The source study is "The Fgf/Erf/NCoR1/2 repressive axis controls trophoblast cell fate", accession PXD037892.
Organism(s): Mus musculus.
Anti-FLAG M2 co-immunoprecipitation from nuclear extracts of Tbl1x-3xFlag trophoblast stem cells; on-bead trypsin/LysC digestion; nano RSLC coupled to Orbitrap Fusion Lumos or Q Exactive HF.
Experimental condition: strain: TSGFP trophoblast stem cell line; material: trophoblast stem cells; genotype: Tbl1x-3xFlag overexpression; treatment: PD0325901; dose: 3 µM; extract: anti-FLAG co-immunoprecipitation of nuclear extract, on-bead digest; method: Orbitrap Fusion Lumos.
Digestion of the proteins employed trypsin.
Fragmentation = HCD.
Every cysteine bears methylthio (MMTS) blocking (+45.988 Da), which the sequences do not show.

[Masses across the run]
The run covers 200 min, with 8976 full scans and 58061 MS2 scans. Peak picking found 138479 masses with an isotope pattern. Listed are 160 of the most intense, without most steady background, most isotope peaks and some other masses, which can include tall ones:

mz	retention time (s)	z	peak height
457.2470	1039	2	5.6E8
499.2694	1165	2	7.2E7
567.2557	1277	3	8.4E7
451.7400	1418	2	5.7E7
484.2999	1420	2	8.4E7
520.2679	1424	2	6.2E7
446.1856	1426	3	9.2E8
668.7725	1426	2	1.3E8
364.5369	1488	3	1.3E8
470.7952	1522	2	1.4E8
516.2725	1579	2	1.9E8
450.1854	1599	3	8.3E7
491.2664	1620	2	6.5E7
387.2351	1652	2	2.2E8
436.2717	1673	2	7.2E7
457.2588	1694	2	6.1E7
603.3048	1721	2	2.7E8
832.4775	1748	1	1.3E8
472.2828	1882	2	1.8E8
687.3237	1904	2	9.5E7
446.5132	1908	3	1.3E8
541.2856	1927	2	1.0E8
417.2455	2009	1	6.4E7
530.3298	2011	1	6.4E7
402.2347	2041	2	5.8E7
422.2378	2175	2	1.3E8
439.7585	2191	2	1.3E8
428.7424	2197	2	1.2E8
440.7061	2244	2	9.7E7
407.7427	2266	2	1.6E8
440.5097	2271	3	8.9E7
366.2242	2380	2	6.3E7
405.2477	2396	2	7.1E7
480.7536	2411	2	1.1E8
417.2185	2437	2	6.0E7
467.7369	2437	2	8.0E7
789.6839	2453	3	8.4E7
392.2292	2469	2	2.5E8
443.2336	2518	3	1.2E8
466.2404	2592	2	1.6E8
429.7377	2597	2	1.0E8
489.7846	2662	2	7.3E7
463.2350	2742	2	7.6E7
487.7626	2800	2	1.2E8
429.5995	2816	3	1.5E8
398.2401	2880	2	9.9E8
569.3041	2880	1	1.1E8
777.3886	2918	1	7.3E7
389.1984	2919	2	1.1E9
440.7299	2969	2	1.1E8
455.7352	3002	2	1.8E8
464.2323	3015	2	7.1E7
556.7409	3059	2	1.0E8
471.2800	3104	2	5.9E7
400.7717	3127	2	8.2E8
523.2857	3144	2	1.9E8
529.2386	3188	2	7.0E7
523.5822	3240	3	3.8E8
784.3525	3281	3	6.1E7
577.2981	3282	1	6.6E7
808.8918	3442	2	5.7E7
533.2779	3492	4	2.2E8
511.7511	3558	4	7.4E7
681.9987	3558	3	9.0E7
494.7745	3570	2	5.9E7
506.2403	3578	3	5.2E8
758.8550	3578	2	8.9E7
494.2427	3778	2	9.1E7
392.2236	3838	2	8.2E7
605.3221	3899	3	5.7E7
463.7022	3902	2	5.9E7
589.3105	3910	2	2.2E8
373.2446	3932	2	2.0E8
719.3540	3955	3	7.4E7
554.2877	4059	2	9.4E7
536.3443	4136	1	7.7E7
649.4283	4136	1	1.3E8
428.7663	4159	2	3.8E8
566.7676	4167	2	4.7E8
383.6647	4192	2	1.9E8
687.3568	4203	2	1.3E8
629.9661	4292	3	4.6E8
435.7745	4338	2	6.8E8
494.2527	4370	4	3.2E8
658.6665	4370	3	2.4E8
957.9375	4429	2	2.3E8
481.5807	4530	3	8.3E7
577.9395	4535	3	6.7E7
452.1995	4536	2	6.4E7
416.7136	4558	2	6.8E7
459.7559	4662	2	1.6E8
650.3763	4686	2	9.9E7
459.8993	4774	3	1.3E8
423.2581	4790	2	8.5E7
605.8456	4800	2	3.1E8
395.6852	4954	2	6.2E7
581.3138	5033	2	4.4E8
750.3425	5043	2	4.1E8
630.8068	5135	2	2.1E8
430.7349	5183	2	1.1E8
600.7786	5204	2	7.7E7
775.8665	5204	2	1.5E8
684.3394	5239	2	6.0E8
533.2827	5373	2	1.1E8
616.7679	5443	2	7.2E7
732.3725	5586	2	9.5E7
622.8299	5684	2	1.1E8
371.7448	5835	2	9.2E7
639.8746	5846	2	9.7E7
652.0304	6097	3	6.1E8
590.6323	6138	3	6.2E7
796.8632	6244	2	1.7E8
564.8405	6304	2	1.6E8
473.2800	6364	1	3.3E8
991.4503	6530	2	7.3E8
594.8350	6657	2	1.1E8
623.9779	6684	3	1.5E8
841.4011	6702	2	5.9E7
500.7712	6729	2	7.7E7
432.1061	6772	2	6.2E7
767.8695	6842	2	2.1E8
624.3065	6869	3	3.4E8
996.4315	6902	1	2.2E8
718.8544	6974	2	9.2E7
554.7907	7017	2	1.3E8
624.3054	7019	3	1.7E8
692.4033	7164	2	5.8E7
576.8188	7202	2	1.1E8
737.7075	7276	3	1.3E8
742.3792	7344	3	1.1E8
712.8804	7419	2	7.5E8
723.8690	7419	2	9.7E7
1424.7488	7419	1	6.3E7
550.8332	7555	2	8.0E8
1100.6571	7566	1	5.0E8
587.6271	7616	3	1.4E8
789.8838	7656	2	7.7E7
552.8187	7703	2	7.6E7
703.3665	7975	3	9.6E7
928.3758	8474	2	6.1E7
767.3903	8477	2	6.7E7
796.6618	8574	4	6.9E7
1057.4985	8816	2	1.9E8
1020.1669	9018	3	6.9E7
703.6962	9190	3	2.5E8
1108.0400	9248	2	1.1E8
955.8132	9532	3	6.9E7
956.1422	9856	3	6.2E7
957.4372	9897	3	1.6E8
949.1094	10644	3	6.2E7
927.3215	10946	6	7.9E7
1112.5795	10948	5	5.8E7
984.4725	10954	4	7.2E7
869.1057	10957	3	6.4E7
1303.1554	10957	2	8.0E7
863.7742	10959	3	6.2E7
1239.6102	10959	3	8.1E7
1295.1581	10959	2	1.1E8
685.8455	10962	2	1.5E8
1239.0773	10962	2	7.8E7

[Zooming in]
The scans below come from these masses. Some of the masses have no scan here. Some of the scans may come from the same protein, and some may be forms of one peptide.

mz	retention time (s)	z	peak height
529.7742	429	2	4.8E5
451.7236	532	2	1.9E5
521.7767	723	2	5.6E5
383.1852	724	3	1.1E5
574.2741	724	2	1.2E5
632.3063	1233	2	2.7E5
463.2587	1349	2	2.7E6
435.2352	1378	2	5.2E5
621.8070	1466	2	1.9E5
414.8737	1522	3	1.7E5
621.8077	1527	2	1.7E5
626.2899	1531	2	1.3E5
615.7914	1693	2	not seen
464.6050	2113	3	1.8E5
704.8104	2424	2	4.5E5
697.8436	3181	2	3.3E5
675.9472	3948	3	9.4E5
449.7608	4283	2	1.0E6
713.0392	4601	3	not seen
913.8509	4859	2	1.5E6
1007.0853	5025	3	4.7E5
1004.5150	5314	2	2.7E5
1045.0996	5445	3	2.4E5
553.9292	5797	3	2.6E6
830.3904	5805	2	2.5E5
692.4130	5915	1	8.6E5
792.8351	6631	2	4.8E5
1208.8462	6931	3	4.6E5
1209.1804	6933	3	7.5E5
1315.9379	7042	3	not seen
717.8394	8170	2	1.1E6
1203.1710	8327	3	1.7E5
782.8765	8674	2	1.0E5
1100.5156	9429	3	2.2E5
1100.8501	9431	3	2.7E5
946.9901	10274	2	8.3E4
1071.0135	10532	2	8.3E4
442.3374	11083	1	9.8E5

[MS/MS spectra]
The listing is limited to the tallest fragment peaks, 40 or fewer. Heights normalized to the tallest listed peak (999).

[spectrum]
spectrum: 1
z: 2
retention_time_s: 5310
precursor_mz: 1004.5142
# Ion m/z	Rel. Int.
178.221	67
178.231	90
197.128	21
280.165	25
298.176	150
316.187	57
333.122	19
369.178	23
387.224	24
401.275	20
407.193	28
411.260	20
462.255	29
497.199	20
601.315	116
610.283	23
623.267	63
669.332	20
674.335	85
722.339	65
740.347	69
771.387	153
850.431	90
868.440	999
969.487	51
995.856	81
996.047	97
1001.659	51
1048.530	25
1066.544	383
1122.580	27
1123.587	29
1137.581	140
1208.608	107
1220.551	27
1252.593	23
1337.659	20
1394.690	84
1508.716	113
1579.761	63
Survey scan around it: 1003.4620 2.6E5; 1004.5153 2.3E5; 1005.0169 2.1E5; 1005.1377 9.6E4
Possible identities: {"LTTLANGEAAPTPPPDSEVK": "99%"}
Fragment matches: 868.440 y8 | 1066.544 y10 | 771.387 y7 | 298.176 b3-18 | 1137.581 y11 | 1508.716 y15 | 1208.608 y12 | 850.431 y8-18 | 674.335 y6 | 1394.690 y14 | 623.267 internal PPPDSE | 1579.761 y16 | 316.187 b3 | 969.487 y9 | 462.255 y4 | 1123.587 b12-18 13C | 407.193 internal PPPD | 1122.580 b12-18 | 1048.530 y10-18 | 387.224 internal TTLA | 369.178 internal EAAP | 197.128 b2-18 | 669.332 y13^2 | 1337.659 y13 | 411.260 b4-18

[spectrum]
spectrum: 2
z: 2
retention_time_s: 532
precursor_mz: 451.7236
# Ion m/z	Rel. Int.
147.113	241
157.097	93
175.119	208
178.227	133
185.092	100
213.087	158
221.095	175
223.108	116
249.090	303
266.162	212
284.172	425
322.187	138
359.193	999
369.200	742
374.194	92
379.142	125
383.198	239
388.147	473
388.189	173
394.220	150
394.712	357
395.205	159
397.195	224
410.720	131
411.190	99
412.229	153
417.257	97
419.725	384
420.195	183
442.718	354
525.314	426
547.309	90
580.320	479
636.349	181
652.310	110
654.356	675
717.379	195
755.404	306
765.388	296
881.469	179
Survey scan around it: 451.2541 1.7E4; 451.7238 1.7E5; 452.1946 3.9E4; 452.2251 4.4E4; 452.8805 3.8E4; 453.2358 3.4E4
Possible identities: {"M(+15.99)TEIQHK": "99%"}
Fragment matches: 369.200 y6-18^2 | 654.356 y5 | 525.314 y4 | 284.172 y2 | 419.725 p-64^2 | 442.718 p-18^2 | 755.404 y6 | 249.090 b2 | 147.113 y1 | 266.162 y2-18 | 636.349 y5-18 | 221.095 a2 | 395.205 y3-17 | 412.229 y3 | 394.220 y3-18 | 185.092 b2-64

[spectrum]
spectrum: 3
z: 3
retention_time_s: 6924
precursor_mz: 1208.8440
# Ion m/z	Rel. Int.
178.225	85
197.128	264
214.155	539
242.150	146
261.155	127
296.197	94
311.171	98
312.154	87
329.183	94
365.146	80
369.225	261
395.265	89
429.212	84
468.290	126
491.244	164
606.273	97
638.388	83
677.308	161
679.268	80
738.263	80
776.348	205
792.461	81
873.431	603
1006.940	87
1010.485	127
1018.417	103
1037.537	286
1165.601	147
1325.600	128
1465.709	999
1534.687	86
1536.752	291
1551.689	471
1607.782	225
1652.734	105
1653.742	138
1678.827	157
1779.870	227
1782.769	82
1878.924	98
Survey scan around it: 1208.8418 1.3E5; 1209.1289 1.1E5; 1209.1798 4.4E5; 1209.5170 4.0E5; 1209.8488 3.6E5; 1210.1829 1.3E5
Possible identities: {"QISYNCSDLDQSNVTEETPEGEEHPVADTENK": "90%"}
Fragment matches: 873.431 y8 | 214.155 a2 | 1551.689 y14 | 197.128 internal PV | 776.348 y14^2 | 491.244 y4 | 677.308 y6 | 242.150 b2 | 1653.742 y15 13C | 1325.600 y12 | 1010.485 y9 | 261.155 y2 | 1652.734 y15 | 311.171 b3-18 | 606.273 y5 | 329.183 b3 | 312.154 b3-17 | 429.212 internal QSNV | 679.268 internal PEGEEH | 365.146 internal SYN | 738.263 b6-17

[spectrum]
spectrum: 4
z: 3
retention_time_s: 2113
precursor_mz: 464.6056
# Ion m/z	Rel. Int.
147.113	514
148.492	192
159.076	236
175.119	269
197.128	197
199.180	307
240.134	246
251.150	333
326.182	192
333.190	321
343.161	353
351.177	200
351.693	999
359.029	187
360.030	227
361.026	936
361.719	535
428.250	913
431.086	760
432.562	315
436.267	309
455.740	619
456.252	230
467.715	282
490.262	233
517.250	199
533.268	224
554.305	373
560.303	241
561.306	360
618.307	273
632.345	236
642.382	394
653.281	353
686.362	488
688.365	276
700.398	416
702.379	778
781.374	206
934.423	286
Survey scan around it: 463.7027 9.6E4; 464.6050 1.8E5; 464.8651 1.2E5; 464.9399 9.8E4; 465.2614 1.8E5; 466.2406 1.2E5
Possible identities: {"RPGKDPVTLPPSK": "90%"}
Fragment matches: 428.250 y4 | 147.113 y1 | 642.382 y6 | 554.305 b5 | 326.182 b6^2

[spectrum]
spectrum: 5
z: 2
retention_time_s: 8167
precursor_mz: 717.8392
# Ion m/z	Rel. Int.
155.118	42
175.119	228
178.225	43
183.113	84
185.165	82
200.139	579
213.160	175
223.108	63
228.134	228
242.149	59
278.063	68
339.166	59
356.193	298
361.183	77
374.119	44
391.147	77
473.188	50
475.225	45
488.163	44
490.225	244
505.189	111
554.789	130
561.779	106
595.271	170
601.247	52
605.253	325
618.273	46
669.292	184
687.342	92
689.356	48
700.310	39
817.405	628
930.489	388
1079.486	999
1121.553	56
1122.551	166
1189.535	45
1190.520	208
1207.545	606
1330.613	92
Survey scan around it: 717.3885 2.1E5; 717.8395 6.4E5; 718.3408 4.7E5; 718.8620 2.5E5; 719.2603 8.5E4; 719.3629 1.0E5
Possible identities: {"NLQCLVIDEADR": "99%"}
Fragment matches: 1079.486 y9 | 817.405 y7 | 1207.545 y10 | 200.139 a2 | 930.489 y8 | 605.253 y5 | 356.193 b3 | 490.225 y4 | 228.134 b2 | 175.119 y1 | 1190.520 y10-17 | 213.160 internal LV | 595.271 y10-18^2 | 505.189 b4 | 185.165 internal LV-28 | 361.183 y3 | 391.147 internal LQC | 278.063 internal QC | 339.166 b3-17 | 242.149 internal LQ | 601.247 b5-17 | 618.273 b5 | 1189.535 y10-18 | 488.163 b4-17 | 700.310 b6-17

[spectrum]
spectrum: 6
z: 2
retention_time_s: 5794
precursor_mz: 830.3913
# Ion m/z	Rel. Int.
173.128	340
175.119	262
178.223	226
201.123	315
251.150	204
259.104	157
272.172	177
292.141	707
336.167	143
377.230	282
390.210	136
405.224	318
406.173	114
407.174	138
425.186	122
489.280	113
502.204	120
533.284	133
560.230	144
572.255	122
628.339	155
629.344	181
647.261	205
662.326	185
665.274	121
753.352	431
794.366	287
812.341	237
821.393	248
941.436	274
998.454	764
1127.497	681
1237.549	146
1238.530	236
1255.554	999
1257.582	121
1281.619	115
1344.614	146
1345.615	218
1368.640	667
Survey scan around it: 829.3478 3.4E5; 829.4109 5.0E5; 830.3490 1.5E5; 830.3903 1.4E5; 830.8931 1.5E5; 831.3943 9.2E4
Possible identities: {"PGHLQEGFGCVVTNR": "99%"}
Fragment matches: 1255.554 y11 | 998.454 y9 | 292.141 b3 | 1127.497 y10 | 1368.640 y12 | 753.352 y13^2 | 173.128 internal VT-28 | 405.224 b4 | 201.123 internal VT | 794.366 y7 | 377.230 a4 | 941.436 y8 | 175.119 y1 | 821.393 p-18^2 | 1238.530 y11-17 | 251.150 internal HL | 662.326 b6 | 1237.549 y11-18 | 390.210 y3 | 533.284 b5 | 489.280 y4

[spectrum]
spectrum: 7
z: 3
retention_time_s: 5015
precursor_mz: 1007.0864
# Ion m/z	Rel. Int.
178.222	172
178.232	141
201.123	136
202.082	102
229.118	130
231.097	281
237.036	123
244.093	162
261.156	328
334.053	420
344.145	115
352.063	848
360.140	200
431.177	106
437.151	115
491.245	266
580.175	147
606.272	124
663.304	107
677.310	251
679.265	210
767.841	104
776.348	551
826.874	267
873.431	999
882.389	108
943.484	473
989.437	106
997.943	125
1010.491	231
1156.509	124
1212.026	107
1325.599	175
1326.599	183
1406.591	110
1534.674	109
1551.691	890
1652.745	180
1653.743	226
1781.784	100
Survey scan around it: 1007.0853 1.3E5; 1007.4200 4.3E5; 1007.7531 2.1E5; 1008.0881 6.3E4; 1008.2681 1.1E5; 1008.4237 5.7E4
Compared with scan 3, this peptide measures about 605.27 Da lighter. Shared peaks include that scan's y5, y6, y8, y9, y12, y14, y14^2 and y15.
Possible identities: {"CSDLDQSNVTEETPEGEEHPVADTENK": "99%"}
Fragment matches: 873.431 y8 | 1551.691 y14 | 352.063 b3 | 776.348 y14^2 | 334.053 b3-18 | 261.156 y2 | 231.097 internal TE | 826.874 y15^2 | 491.245 y4 | 677.310 y6 | 1010.491 y9 | 1653.743 y15 13C | 679.265 internal PEGEEH | 360.140 internal TEE | 1326.599 y12 13C | 1652.745 y15 | 1325.599 y12 | 244.093 internal DQ | 580.175 b5 | 201.123 internal VT | 229.118 internal DL | 606.272 y5 | 1156.509 y21^2 | 237.036 b2 | 344.145 internal DLD | 1534.674 y14-17 | 882.389 y16-18^2 | 663.304 y12^2 | 1212.026 y22-17^2 | 431.177 internal SDLD | 767.841 y14-17^2 | 202.082 internal SN | 1781.784 y16

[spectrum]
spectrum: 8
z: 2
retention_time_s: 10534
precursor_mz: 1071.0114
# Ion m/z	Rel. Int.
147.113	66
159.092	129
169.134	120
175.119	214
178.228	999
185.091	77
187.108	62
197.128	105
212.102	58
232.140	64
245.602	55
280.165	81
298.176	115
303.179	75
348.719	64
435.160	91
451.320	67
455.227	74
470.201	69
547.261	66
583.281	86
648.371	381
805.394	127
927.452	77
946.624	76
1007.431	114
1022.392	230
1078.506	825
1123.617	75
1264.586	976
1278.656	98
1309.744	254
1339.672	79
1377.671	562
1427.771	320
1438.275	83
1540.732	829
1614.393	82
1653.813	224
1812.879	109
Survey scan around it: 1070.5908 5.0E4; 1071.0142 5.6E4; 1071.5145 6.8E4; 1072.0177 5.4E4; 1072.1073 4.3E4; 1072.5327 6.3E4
Possible identities: {"GSGQGTIYLWSWSQTWAGR": "99%"}
Fragment matches: 1264.586 y10 | 1540.732 y12 | 1078.506 y9 | 1377.671 y11 | 1653.813 y13 | 175.119 y1 | 159.092 W immonium | 805.394 y7 | 583.281 b7-18 | 303.179 y3 | 470.201 b6-18 | 232.140 y2

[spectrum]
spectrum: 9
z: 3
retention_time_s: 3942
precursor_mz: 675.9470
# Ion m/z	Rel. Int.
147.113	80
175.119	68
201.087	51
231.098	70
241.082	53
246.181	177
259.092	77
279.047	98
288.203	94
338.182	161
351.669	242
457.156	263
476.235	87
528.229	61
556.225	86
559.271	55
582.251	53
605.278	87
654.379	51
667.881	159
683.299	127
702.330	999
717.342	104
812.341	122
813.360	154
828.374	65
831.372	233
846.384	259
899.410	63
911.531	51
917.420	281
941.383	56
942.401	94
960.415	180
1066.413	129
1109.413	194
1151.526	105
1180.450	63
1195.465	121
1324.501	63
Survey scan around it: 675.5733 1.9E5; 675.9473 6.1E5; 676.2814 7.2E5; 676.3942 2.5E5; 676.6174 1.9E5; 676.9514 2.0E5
Possible identities: {"AKTEESAEACEEPEDDVK": "99%"}
Fragment matches: 702.330 y6 | 917.420 b9 | 457.156 internal PEDD | 846.384 b8 | 351.669 y6^2 | 831.372 y7 | 1109.413 y9 | 960.415 y8 | 246.181 y2 | 813.360 y7-18 | 1066.413 b10 | 1195.465 b11 | 717.342 b7 | 279.047 internal CE | 942.401 y8-18 | 605.278 y5 | 476.235 y4 | 556.225 internal PEDDV | 147.113 y1 | 259.092 internal EE | 231.098 internal TE | 828.374 b8-18 | 899.410 b9-18 | 1180.450 y10 | 1324.501 b12 | 559.271 b5 | 241.082 internal EE-18 | 201.087 internal AE

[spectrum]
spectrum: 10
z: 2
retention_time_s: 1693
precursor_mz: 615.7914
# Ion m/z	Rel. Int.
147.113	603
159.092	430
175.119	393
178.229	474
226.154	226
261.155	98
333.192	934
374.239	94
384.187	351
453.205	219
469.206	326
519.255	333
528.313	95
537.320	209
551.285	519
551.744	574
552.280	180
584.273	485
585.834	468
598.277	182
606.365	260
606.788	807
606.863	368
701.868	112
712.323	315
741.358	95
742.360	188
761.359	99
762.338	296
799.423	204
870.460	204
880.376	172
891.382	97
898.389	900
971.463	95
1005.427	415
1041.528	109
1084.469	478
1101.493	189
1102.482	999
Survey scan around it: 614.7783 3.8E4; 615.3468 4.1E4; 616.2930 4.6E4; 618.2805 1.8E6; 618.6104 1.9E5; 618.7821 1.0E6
Possible identities: {"KPNEGADGQ(+0.98)WK": "98%"}
Fragment matches: 1102.482 y10 | 333.192 y2 | 898.389 b9 | 606.788 p-18^2 | 147.113 y1 | 551.744 y10^2 | 1084.469 b10 | 159.092 W immonium | 1005.427 y9 | 519.255 y4 | 469.206 internal PNEGA | 712.323 b7 | 762.338 y7 | 226.154 b2 | 880.376 b9-18 | 891.382 y8

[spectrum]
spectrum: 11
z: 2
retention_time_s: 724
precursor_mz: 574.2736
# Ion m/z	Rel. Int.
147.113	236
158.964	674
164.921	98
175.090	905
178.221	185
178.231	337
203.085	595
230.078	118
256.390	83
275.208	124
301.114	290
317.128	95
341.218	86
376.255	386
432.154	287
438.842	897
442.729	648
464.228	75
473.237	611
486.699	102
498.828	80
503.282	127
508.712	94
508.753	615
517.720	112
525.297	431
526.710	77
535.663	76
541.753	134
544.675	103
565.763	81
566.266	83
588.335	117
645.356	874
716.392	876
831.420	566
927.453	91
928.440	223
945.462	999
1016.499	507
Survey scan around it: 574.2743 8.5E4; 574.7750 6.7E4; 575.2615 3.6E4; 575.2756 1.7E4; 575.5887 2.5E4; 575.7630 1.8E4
Possible identities: {"MANDAGPDTKK": "99%"}
Fragment matches: 945.462 y9 | 175.090 a2 | 716.392 y7 | 645.356 y6 | 508.753 y10^2 | 473.237 y9^2 | 203.085 b2 | 831.420 y8 | 1016.499 y10 | 376.255 y3 | 301.114 internal AND | 432.154 b4 | 147.113 y1 | 928.440 y9-17 | 275.208 y2 | 230.078 internal ND | 588.335 y5 | 317.128 b3 | 927.453 y9-18 | 566.266 p-17^2 13C | 565.763 p-17^2 | 464.228 y9-18^2

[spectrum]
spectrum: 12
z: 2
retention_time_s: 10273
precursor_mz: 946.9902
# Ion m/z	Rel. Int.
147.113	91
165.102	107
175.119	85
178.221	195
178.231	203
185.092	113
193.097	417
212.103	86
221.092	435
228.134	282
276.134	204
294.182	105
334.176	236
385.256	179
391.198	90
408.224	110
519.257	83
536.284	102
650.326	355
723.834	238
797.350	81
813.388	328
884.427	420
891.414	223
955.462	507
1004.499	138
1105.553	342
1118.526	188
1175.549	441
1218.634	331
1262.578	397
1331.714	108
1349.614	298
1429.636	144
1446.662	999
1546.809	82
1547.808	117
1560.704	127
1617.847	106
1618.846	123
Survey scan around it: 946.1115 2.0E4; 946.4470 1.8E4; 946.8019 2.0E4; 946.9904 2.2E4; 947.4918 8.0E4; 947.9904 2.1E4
Possible identities: {"FQASQLLTLNCGSVPLR": "99%"}
Fragment matches: 1105.553 y10 | 1218.634 y11 | 891.414 y8 | 276.134 b2 | 385.256 y3 | 1004.499 y9 | 1618.846 y15 13C | 1547.808 y14 13C | 1331.714 y12 | 1617.847 y15 | 175.119 y1 | 1546.809 y14

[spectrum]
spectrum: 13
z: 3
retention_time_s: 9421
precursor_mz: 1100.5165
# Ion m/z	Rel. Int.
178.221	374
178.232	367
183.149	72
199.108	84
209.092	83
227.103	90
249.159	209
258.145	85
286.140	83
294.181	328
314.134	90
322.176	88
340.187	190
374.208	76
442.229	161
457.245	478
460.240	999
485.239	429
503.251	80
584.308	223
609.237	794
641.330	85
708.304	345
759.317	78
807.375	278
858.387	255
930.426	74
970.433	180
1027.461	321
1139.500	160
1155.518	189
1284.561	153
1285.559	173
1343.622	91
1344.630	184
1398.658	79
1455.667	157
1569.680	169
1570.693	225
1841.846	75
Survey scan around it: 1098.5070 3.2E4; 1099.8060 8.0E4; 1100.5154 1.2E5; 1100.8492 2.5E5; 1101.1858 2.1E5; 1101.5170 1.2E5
Possible identities: {"EPLYVGVDDDKEVATVDGLEQGYVVCPSEK": "90%"}
Fragment matches: 460.240 y4 | 609.237 y5 | 485.239 b4-18 | 708.304 y6 | 1027.461 y9 | 807.375 y7 | 1570.693 y14 13C | 584.308 b5-18 | 340.187 b3 | 1155.518 y10 | 970.433 y8 | 1285.559 y11 13C | 1569.680 y14 | 442.229 y4-18 | 1284.561 y11 | 314.134 internal PSE | 227.103 b2 | 322.176 b3-18 | 641.330 b6-18 | 258.145 y2-18 | 199.108 a2 | 209.092 b2-18 | 286.140 internal DGL | 503.251 b4 | 374.208 internal PLY

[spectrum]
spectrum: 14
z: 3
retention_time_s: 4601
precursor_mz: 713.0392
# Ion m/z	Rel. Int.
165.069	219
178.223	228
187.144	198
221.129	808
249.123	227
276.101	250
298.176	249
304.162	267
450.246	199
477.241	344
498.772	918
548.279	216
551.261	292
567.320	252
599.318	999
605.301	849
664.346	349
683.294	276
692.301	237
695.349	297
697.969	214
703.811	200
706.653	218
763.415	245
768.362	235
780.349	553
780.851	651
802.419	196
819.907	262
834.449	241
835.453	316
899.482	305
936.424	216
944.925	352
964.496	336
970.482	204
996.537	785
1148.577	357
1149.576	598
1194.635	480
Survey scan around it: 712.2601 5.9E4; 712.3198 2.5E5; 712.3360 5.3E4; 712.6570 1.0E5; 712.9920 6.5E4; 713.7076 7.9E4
Possible identities: {"LTTLAN(+0.98)GEAAPTPPPDSEVKK": "50%"}
Fragment matches: 498.772 y9^2 | 996.537 y9 | 1194.635 y11 | 899.482 y8 | 298.176 b3-18 | 450.246 y8^2 | 187.144 a2

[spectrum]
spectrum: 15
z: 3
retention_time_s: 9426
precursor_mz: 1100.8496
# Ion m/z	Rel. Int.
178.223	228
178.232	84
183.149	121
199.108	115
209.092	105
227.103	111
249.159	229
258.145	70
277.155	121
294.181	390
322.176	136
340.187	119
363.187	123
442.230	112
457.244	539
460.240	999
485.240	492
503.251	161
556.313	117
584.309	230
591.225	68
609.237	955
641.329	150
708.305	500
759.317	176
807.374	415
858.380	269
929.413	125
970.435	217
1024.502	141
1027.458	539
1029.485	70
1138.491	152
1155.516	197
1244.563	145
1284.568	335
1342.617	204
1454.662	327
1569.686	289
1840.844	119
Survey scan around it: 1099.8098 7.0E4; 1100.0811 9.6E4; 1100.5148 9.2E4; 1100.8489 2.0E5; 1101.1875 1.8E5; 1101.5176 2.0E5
Possible identities: {"EPLYVGVDDDKEVATVDGLEQGYVVCPSEK with an M+1 precursor": "99%"}
Fragment matches: 460.240 y4 | 609.237 y5 | 1027.458 y9 | 708.305 y6 | 485.240 b4-18 | 807.374 y7 | 1284.568 y11 | 1454.662 y13 | 1569.686 y14 | 584.309 b5-18 | 249.159 internal LY-28 | 970.435 y8 | 1342.617 b12-18 | 1155.516 y10 | 503.251 b4 | 1138.491 y10-17 | 641.329 b6-18 | 322.176 b3-18 | 363.187 y3 | 277.155 internal LY | 340.187 b3 | 1840.844 y17 | 199.108 a2 | 442.230 y4-18 | 227.103 b2 | 209.092 b2-18 | 258.145 y2-18 | 591.225 y5-18

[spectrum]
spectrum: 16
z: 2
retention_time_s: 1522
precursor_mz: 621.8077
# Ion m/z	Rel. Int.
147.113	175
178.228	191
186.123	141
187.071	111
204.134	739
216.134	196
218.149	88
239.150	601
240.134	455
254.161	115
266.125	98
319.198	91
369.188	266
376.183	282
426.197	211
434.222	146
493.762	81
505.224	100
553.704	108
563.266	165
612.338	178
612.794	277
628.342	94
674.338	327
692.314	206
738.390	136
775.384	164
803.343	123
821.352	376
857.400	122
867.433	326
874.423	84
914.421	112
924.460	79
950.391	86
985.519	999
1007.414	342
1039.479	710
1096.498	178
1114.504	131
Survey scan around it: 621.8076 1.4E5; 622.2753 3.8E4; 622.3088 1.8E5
Possible identities: {"RPDQQLQ(+0.98)GDGK": "99%"}
Fragment matches: 204.134 y2 | 1039.479 b9 | 867.433 b7 | 376.183 y4 | 369.188 b3 | 1096.498 b10 | 147.113 y1 | 434.222 b7^2 | 186.123 y2-18 | 738.390 b6 | 857.400 y8-17 | 254.161 b2 | 505.224 y5 | 874.423 y8 | 924.460 b8

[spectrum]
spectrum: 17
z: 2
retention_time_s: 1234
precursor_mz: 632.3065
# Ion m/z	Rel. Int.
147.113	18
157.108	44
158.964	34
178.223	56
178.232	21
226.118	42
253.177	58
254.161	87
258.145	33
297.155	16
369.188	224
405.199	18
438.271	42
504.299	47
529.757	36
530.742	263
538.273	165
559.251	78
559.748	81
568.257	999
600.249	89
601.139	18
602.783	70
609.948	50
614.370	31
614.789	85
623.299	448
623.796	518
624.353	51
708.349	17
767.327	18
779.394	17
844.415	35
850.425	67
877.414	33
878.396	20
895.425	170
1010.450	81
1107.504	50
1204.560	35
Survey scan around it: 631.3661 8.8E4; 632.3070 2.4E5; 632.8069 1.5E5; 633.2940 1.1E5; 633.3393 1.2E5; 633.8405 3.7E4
Relative to scan 16, the neutral mass is about 21.00 Da heavier. Shared peaks include that scan's b2, b3 and y1. Shifted by that mass: scan 16's y8 to 895.425.
Possible identities: {"RPDQQLQGDGK with a sodium ion in place of a proton (+21.982 Da) (unlocalised)": "90%"}
Fragment matches: 623.796 p-17^2 | 623.299 p-18^2 | 530.742 b9^2 | 369.188 b3 | 895.425 y8 | 254.161 b2 | 1010.450 y9 | 559.251 b10^2 | 1107.504 y10 | 877.414 y8-18 | 878.396 y8-17 | 147.113 y1

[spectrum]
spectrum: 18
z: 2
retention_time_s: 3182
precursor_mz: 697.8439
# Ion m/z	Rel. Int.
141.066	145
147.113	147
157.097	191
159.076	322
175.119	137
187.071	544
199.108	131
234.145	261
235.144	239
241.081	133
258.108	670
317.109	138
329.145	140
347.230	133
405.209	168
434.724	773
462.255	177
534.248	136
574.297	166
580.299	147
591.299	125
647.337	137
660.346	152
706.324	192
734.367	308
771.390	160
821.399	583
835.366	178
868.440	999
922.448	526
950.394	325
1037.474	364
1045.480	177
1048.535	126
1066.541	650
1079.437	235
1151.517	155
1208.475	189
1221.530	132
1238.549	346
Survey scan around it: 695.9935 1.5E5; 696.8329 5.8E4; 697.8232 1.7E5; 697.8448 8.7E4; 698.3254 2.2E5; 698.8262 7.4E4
Compared with scan 1, this peptide measures about 613.34 Da lighter. Shared peaks include that scan's y4, y7, y8 and y10.
Possible identities: {"GEAAPTPPPDSEVK": "99%"}
Fragment matches: 868.440 y8 | 434.724 y8^2 | 258.108 b3 | 1066.541 y10 | 187.071 b2 | 159.076 a2 | 462.255 y4 | 771.390 y7 | 147.113 y1 | 329.145 b4 | 199.108 internal PT | 1048.535 y10-18

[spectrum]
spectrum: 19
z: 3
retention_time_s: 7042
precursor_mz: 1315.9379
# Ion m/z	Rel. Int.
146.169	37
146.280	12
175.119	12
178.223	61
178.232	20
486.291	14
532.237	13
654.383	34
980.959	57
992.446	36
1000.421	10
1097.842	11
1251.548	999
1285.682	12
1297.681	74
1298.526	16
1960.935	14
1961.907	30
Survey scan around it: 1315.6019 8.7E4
Possible identities: unassigned

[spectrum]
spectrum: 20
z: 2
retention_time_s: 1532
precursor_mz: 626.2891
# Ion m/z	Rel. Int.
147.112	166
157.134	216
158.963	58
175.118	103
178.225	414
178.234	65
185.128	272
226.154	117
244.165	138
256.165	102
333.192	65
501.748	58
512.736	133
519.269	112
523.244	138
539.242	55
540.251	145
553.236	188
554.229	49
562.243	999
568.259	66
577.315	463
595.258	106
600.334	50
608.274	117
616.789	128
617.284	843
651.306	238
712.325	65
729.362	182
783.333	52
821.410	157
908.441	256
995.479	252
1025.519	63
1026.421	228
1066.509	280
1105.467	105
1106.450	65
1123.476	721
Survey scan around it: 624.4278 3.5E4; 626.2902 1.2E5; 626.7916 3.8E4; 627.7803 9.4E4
Possible identities: no peptide assigned

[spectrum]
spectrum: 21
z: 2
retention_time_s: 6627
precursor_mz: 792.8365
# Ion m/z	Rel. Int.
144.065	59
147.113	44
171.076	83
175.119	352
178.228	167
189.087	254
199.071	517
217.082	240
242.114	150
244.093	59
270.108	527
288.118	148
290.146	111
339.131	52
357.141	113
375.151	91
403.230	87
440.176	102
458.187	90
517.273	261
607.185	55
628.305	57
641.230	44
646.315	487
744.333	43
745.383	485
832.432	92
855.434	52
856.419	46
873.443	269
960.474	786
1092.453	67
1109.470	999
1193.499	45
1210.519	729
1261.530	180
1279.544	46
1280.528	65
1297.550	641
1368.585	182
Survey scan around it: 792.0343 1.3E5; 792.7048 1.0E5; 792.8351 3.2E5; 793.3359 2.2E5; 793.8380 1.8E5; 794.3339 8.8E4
Possible identities: {"DTASTCSQVENLDR": "99%"}
Fragment matches: 1109.470 y9 | 960.474 y8 | 1210.519 y10 | 1297.550 y11 | 270.108 b3-18 | 199.071 b2-18 | 646.315 y5 | 745.383 y6 | 175.119 y1 | 873.443 y7 | 517.273 y4 | 189.087 a2 | 217.082 b2 | 1368.585 y12 | 288.118 b3 | 357.141 b4-18 | 290.146 y2 | 375.151 b4 | 458.187 b5-18 | 403.230 y3 | 1092.453 y9-17 | 1280.528 y11-17 | 244.093 internal EN | 628.305 y5-18 | 607.185 b6-18 | 855.434 y7-18 | 1279.544 y11-18 | 856.419 y7-17 | 1193.499 y10-17

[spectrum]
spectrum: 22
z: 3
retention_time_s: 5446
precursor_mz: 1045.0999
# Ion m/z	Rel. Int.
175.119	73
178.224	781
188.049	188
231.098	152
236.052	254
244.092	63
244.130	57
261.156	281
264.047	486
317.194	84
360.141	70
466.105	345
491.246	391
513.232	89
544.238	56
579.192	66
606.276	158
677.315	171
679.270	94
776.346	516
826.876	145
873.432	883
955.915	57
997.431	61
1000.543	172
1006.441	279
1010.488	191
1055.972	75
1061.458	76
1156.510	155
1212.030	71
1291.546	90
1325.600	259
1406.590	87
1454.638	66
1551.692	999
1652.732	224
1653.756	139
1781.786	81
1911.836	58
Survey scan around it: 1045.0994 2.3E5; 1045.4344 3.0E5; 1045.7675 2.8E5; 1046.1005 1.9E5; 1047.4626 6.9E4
Relative to scan 7, this peptide measures about 114.04 Da heavier. The peaks in common include that scan's y9, y12, y14, y14^2, y15, y15^2, y16 and y21^2. Shifted by that mass: scan 7's b3 to 466.105 (b4 here).
Possible identities: {"NCSDLDQSNVTEETPEGEEHPVADTENK": "99%"}
Fragment matches: 1551.692 y14 | 873.432 y8 | 776.346 y14^2 | 264.047 b2 | 491.246 y4 | 466.105 b4 | 261.156 y2 | 1006.441 y18^2 | 1325.600 y12 | 236.052 a2 | 1652.732 y15 | 1010.488 y9 | 677.315 y6 | 606.276 y5 | 1156.510 y21^2 | 231.098 internal TE | 826.876 y15^2 | 679.270 internal PEGEEH | 1781.786 y16 | 1055.972 y19^2 | 1212.030 y22-17^2 | 360.141 internal TEE | 1454.638 y13 | 579.192 b5 | 244.092 internal DQ | 997.431 y18-18^2 | 955.915 y17^2 | 244.130 y2-17

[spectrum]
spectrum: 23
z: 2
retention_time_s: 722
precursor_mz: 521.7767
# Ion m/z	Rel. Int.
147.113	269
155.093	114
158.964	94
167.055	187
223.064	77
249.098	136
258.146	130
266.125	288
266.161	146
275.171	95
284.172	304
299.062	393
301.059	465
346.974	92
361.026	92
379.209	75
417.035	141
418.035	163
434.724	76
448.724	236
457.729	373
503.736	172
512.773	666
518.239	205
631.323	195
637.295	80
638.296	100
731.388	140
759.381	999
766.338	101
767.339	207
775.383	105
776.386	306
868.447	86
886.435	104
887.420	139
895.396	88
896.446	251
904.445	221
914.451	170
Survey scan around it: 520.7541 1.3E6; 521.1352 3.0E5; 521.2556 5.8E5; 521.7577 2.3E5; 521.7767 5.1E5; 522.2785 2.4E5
Possible identities: {"RMTEIQHK": "99%"}
Fragment matches: 759.381 b6 | 512.773 p-18^2 | 284.172 y2 | 147.113 y1 | 896.446 b7 | 448.724 b7^2 | 518.239 b4 | 631.323 b5 | 266.161 y2-18 | 731.388 a6 | 868.447 a7 | 434.724 y7-18^2
Likely also present: HQLEEEQK [z=2] - 266.125 b2 | 275.171 y2 | 379.209 b3 | 637.295 b5 | 766.338 b6 | 775.383 y6

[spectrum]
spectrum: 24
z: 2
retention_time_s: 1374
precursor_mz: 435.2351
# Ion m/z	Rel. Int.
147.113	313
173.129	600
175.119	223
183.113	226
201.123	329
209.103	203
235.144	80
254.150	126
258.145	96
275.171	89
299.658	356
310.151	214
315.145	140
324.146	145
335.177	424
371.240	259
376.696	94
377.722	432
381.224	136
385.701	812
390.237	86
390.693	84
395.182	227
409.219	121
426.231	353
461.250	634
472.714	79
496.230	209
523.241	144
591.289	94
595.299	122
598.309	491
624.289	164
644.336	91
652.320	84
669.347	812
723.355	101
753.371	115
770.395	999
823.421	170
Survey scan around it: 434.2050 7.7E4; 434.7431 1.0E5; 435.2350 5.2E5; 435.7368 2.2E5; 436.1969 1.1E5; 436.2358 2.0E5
Possible identities: {"VTAHWQK": "99%"}
Fragment matches: 770.395 y6 | 669.347 y5 | 385.701 y6^2 | 461.250 y3 | 173.129 a2 | 598.309 y4 | 335.177 y5^2 | 299.658 y4^2 | 426.231 p-18^2 | 201.123 b2 | 147.113 y1 | 395.182 internal AHW | 183.113 b2-18 | 310.151 internal TAH | 496.230 internal TAHW | 209.103 internal AH | 324.146 internal HW | 523.241 internal AHWQ | 315.145 internal WQ | 381.224 a4 | 254.150 b3-18 | 595.299 b5 | 409.219 b4 | 753.371 y6-17 | 723.355 b6 | 258.145 y2-17 | 376.696 y6-18^2 | 275.171 y2 | 652.320 y5-17

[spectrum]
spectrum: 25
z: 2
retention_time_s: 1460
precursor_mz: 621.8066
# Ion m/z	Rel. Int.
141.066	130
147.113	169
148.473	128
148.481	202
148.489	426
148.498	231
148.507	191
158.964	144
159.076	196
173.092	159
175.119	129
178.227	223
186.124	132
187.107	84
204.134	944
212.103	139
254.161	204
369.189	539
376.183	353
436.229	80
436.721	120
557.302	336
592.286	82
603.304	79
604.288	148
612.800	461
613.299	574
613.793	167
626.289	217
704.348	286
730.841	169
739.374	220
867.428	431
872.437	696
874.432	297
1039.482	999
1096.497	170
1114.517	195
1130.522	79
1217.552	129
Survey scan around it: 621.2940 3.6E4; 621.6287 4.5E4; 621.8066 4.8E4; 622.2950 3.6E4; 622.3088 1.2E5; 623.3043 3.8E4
Same precursor as scan 16. A modification may sit on another residue here, which would move the fragments between the two sites. Shared peaks include that scan's b3, b7, b9, b10, y1, y2, y4 and y8.
Possible identities: {"RPDQ(+0.98)QLQGDGK": "55%", "RPDQQ(+0.98)LQGDGK": "45%"}
Positional isomers that this scan does not fully resolve.
Fragment matches under the best match: 1039.482 b9 | 204.134 y2 | 613.299 p-17^2 | 369.189 b3 | 612.800 p-18^2 | 867.428 b7 | 376.183 y4 | 874.432 y8 | 739.374 b6 | 626.289 b5 | 254.161 b2 | 1096.497 b10 | 147.113 y1 | 186.124 y2-18 | 187.107 y2-17

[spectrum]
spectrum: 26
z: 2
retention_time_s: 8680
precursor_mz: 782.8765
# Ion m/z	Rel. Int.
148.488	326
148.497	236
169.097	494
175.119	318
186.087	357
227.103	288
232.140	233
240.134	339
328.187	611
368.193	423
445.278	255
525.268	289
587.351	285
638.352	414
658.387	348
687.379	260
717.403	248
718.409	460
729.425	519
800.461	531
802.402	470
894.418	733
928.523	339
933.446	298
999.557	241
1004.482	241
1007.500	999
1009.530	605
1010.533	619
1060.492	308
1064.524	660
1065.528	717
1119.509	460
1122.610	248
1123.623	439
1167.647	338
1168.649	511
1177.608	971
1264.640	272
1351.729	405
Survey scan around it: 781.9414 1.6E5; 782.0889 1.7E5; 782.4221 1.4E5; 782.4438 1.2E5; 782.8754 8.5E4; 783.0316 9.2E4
Possible identities: {"NADSGILLCTDVAAR": "90%"}
Fragment matches: 1007.500 y9 | 1177.608 y11 | 894.418 y8 | 186.087 b2 | 175.119 y1 | 1264.640 y12

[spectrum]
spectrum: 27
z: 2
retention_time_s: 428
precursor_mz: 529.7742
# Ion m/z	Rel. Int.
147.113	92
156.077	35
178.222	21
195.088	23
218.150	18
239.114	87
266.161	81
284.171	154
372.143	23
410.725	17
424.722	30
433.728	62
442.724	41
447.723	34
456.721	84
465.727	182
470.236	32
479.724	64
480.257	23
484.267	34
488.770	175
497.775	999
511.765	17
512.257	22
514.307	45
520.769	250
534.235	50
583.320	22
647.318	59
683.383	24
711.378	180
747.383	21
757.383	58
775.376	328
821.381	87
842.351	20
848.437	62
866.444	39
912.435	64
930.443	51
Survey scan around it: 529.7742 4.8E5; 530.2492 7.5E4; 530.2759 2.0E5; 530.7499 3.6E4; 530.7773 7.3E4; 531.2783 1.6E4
Against scan 23, this peptide measures about 15.99 Da heavier. Shared peaks include that scan's y1 and y2. Moved by the same mass, divided by the ion's charge: that scan's b4 to 534.235, b5 to 647.318, b6 to 775.376, b7 to 912.435, b7^2 to 456.721.
Possible identities: {"RM(+15.99)TEIQHK": "99%"}
Fragment matches: 497.775 p-64^2 | 775.376 b6 | 520.769 p-18^2 | 711.378 b6-64 | 284.171 y2 | 147.113 y1 | 456.721 b7^2 | 266.161 y2-18 | 912.435 b7 | 848.437 b7-64 | 647.318 b5 | 534.235 b4 | 470.236 b4-64 | 583.320 b5-64 | 747.383 a6

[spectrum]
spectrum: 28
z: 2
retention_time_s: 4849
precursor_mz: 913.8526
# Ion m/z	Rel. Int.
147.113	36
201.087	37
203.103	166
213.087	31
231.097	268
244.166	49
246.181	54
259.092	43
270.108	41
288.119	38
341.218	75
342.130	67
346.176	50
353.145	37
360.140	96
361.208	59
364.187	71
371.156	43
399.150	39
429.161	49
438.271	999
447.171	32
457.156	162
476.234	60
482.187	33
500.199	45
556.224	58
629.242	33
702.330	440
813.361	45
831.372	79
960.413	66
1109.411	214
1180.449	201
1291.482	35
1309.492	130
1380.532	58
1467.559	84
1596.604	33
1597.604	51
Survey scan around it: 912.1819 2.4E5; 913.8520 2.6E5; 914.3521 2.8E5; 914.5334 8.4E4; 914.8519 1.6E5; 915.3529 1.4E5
Compared with scan 9, the neutral mass is about 199.13 Da lighter. Shared peaks include scan 9's y1, y2, y4, y6, y7, y8, y9 and y10. Moved by the same mass: scan 9's b5 to 360.140 (b3 here).
Possible identities: {"TEESAEACEEPEDDVK": "99%"}
Fragment matches: 702.330 y6 | 231.097 b2 | 1109.411 y9 | 1180.449 y10 | 203.103 a2 | 457.156 internal PEDD | 1309.492 y11 | 360.140 b3 | 1467.559 y13 | 831.372 y7 | 342.130 b3-18 | 960.413 y8 | 476.234 y4 | 361.208 y3 | 1380.532 y12 | 556.224 internal PEDDV | 246.181 y2 | 1597.604 y14 13C | 429.161 b4-18 | 813.361 y7-18 | 500.199 b5-18 | 259.092 internal EE | 270.108 internal ESA-18 | 288.119 internal ESA | 201.087 internal AE | 147.113 y1 | 1291.482 y11-18 | 629.242 b6-18 | 1596.604 y14 | 447.171 b4 | 213.087 b2-18

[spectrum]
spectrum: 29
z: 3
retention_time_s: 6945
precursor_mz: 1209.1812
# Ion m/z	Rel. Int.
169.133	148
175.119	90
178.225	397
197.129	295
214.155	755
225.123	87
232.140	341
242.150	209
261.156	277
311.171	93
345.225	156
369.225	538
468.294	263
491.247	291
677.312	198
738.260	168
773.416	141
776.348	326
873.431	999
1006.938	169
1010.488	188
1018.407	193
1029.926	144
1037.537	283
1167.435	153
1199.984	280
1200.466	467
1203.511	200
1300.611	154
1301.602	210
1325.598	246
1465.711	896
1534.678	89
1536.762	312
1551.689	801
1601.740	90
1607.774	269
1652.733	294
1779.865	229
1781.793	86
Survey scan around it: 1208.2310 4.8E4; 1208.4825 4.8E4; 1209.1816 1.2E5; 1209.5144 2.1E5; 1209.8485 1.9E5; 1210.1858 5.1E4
Possible identities: {"QISYNCSDLDQSNVTEETPEGEEHPVADTENK with an M+1 precursor": "90%"}
Fragment matches: 873.431 y8 | 1551.689 y14 | 214.155 a2 | 776.348 y14^2 | 197.129 internal PV | 1652.733 y15 | 491.247 y4 | 261.156 y2 | 1325.598 y12 | 242.150 b2 | 677.312 y6 | 1010.488 y9 | 738.260 b6-17 | 1167.435 b10-18 | 169.133 internal PV-28 | 311.171 b3-18 | 1534.678 y14-17 | 225.123 b2-17 | 1781.793 y16

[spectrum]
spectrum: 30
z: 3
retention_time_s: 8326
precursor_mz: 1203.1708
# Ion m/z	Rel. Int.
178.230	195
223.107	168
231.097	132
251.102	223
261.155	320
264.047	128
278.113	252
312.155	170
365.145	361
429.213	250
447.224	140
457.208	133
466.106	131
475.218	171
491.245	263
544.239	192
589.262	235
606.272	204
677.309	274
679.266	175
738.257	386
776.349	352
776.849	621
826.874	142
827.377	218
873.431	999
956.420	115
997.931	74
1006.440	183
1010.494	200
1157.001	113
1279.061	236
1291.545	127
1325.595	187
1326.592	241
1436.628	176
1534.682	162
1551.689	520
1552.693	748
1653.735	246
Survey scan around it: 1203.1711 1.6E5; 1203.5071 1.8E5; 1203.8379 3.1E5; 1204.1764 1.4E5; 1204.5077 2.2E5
Relative to scan 3, the neutral mass is about 17.02 Da lighter. Shared peaks include that scan's y4, y5, y6, y8, y9, y12, y14 and y14^2. Moved by the same mass: scan 3's b3 to 312.155.
Possible identities: {"(-17.03)-QISYNCSDLDQSNVTEETPEGEEHPVADTENK": "90%"}
Fragment matches: 873.431 y8 | 1552.693 y14 13C | 776.849 y14^2 13C | 1551.689 y14 | 738.257 b6 | 365.145 internal SYN | 776.349 y14^2 | 261.155 y2 | 677.309 y6 | 491.245 y4 | 278.113 internal YN | 1326.592 y12 13C | 589.262 b5 | 251.102 internal SY | 827.377 y15^2 13C | 606.272 y5 | 1010.494 y9 | 1325.595 y12 | 1006.440 y18^2 | 1436.628 y13-18 | 679.266 internal PEGEEH | 475.218 b4 | 312.155 b3 | 223.107 internal SY-28 | 826.874 y15^2 | 447.224 a4 | 457.208 b4-18 | 231.097 internal TE | 466.106 internal NCSD | 264.047 internal NC | 997.931 y18-17^2

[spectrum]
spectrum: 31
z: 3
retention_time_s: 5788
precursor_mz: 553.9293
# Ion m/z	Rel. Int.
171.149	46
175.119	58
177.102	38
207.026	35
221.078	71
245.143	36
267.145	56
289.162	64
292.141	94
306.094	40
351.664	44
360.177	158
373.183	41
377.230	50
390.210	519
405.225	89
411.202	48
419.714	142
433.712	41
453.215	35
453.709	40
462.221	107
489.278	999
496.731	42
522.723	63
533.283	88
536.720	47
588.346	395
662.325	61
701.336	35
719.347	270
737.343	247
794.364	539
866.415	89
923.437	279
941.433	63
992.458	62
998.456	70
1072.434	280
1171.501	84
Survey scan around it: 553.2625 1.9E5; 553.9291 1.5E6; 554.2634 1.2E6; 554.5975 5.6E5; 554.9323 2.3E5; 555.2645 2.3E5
The same neutral mass as scan 6, at another charge and at about the same time. The peaks in common include that scan's b5, b6, y1, y3, y4, y7, y8 and y9.
Possible identities: {"PGHLQEGFGCVVTNR": "99%"}
Fragment matches: 489.278 y4 | 794.364 y7 | 390.210 y3 | 588.346 y5 | 1072.434 b10 | 923.437 b9 | 719.347 b7 | 737.343 y6 | 360.177 b7^2 | 462.221 b9^2 | 292.141 b3 | 866.415 b8 | 405.225 b4 | 533.283 b5 | 1171.501 b11 | 998.456 y9 | 289.162 y2 | 941.433 y8 | 662.325 b6 | 175.119 y1 | 267.145 b5^2 | 377.230 a4 | 536.720 b10^2 | 351.664 b7-17^2 | 373.183 y3-17 | 433.712 b8^2 | 306.094 internal GCV | 453.709 b9-17^2 | 245.143 y4^2 | 453.215 b9-18^2 | 207.026 internal GC | 701.336 b7-18

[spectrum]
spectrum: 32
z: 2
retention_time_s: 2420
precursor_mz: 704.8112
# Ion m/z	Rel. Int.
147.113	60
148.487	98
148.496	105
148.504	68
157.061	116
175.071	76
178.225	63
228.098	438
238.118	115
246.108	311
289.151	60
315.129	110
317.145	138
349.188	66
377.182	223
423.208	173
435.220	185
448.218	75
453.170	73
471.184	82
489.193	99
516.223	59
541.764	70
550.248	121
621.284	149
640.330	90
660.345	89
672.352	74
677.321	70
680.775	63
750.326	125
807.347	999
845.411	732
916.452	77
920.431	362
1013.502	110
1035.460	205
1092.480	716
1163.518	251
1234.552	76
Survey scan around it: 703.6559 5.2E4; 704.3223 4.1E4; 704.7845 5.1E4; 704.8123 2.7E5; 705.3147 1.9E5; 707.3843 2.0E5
Possible identities: {"SSAAGDIGEADGSSGK": "99%"}
Fragment matches: 807.347 y9 | 1092.480 y12 | 228.098 b3-18 | 920.431 y10 | 246.108 b3 | 1163.518 y13 | 1035.460 y11 | 435.220 y5 | 621.284 y7 | 317.145 b4 | 750.326 y8 | 550.248 y6 | 157.061 b2-18 | 315.129 internal AAGD | 489.193 b6 | 471.184 b6-18 | 175.071 b2 | 1234.552 y14 | 289.151 a4 | 147.113 y1

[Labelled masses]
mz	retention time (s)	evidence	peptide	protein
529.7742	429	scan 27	RM(+15.99)TEIQHK	Ddx18
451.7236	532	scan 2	M(+15.99)TEIQHK	Ddx18
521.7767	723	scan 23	RMTEIQHK	Ddx18
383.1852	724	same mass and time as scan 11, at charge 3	MANDAGPDTKK	Ddx18
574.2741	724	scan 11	MANDAGPDTKK	Ddx18
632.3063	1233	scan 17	RPDQQLQGDGK, carrying a sodium ion in place of a proton (+21.982 Da) at an undetermined site	Serbp1
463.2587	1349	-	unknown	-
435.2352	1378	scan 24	VTAHWQK	LRWD1
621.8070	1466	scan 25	RPDQ(+0.98)QLQGDGK (site uncertain)	Serbp1
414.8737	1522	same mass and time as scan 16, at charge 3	RPDQQLQ(+0.98)GDGK	Serbp1
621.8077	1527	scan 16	RPDQQLQ(+0.98)GDGK	Serbp1
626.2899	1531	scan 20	unknown	-
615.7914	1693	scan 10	KPNEGADGQ(+0.98)WK	Serbp1
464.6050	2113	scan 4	RPGKDPVTLPPSK	LRWD1
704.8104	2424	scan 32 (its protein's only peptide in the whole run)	SSAAGDIGEADGSSGK	Brd8 (rests on one peptide)
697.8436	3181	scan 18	GEAAPTPPPDSEVK	Ddx18
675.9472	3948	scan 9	AKTEESAEACEEPEDDVK	Ddx18
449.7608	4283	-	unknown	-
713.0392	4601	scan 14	LTTLAN(+0.98)GEAAPTPPPDSEVKK (uncertain)	Ddx18, if the peptide is right
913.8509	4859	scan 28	TEESAEACEEPEDDVK	Ddx18
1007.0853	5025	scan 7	CSDLDQSNVTEETPEGEEHPVADTENK	Serbp1
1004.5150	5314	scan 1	LTTLANGEAAPTPPPDSEVK	Ddx18
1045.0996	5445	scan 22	NCSDLDQSNVTEETPEGEEHPVADTENK	Serbp1
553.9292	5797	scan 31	PGHLQEGFGCVVTNR	Serbp1
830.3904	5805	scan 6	PGHLQEGFGCVVTNR	Serbp1
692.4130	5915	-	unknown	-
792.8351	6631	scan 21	DTASTCSQVENLDR	LRWD1
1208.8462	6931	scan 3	QISYNCSDLDQSNVTEETPEGEEHPVADTENK	Serbp1
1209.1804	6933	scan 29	QISYNCSDLDQSNVTEETPEGEEHPVADTENK with an M+1 precursor	Serbp1
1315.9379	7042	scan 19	unknown	-
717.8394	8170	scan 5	NLQCLVIDEADR	Ddx18
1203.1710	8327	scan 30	(-17.03)-QISYNCSDLDQSNVTEETPEGEEHPVADTENK	Serbp1
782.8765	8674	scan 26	NADSGILLCTDVAAR	Ddx18
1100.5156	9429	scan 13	EPLYVGVDDDKEVATVDGLEQGYVVCPSEK	Ddx18
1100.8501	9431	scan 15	EPLYVGVDDDKEVATVDGLEQGYVVCPSEK with an M+1 precursor	Ddx18
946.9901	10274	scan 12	FQASQLLTLNCGSVPLR	LRWD1
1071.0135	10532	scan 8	GSGQGTIYLWSWSQTWAGR	LRWD1
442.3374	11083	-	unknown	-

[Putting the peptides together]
- Scans 1, 2, 5, 9, 11, 13, 15, 18, 23, 26, 27 and 28: 10 peptides of ATP-dependent RNA helicase DDX18 (Ddx18, Q8K363). These scans cover residues 90-109, 118-146, 191-198, 316-327, 372-401 and 463-477 of its 660 residues. Scan 14 may belong here too.
- Scans 3, 6, 7, 10, 16, 17, 22, 25, 29, 30 and 31: 6 peptides of SERPINE1 mRNA-binding protein 1 (Serbp1, Q9CY58). These scans cover residues 2-16, 112-122, 241-272 and 309-319 of its 407 residues.
- Scans 4, 8, 12, 21 and 24: 5 peptides of Leucine-rich repeat and WD repeat-containing protein 1 (LRWD1, Q8BUI3). These scans cover residues 126-139, 145-151, 234-246, 433-449 and 517-535 of its 648 residues.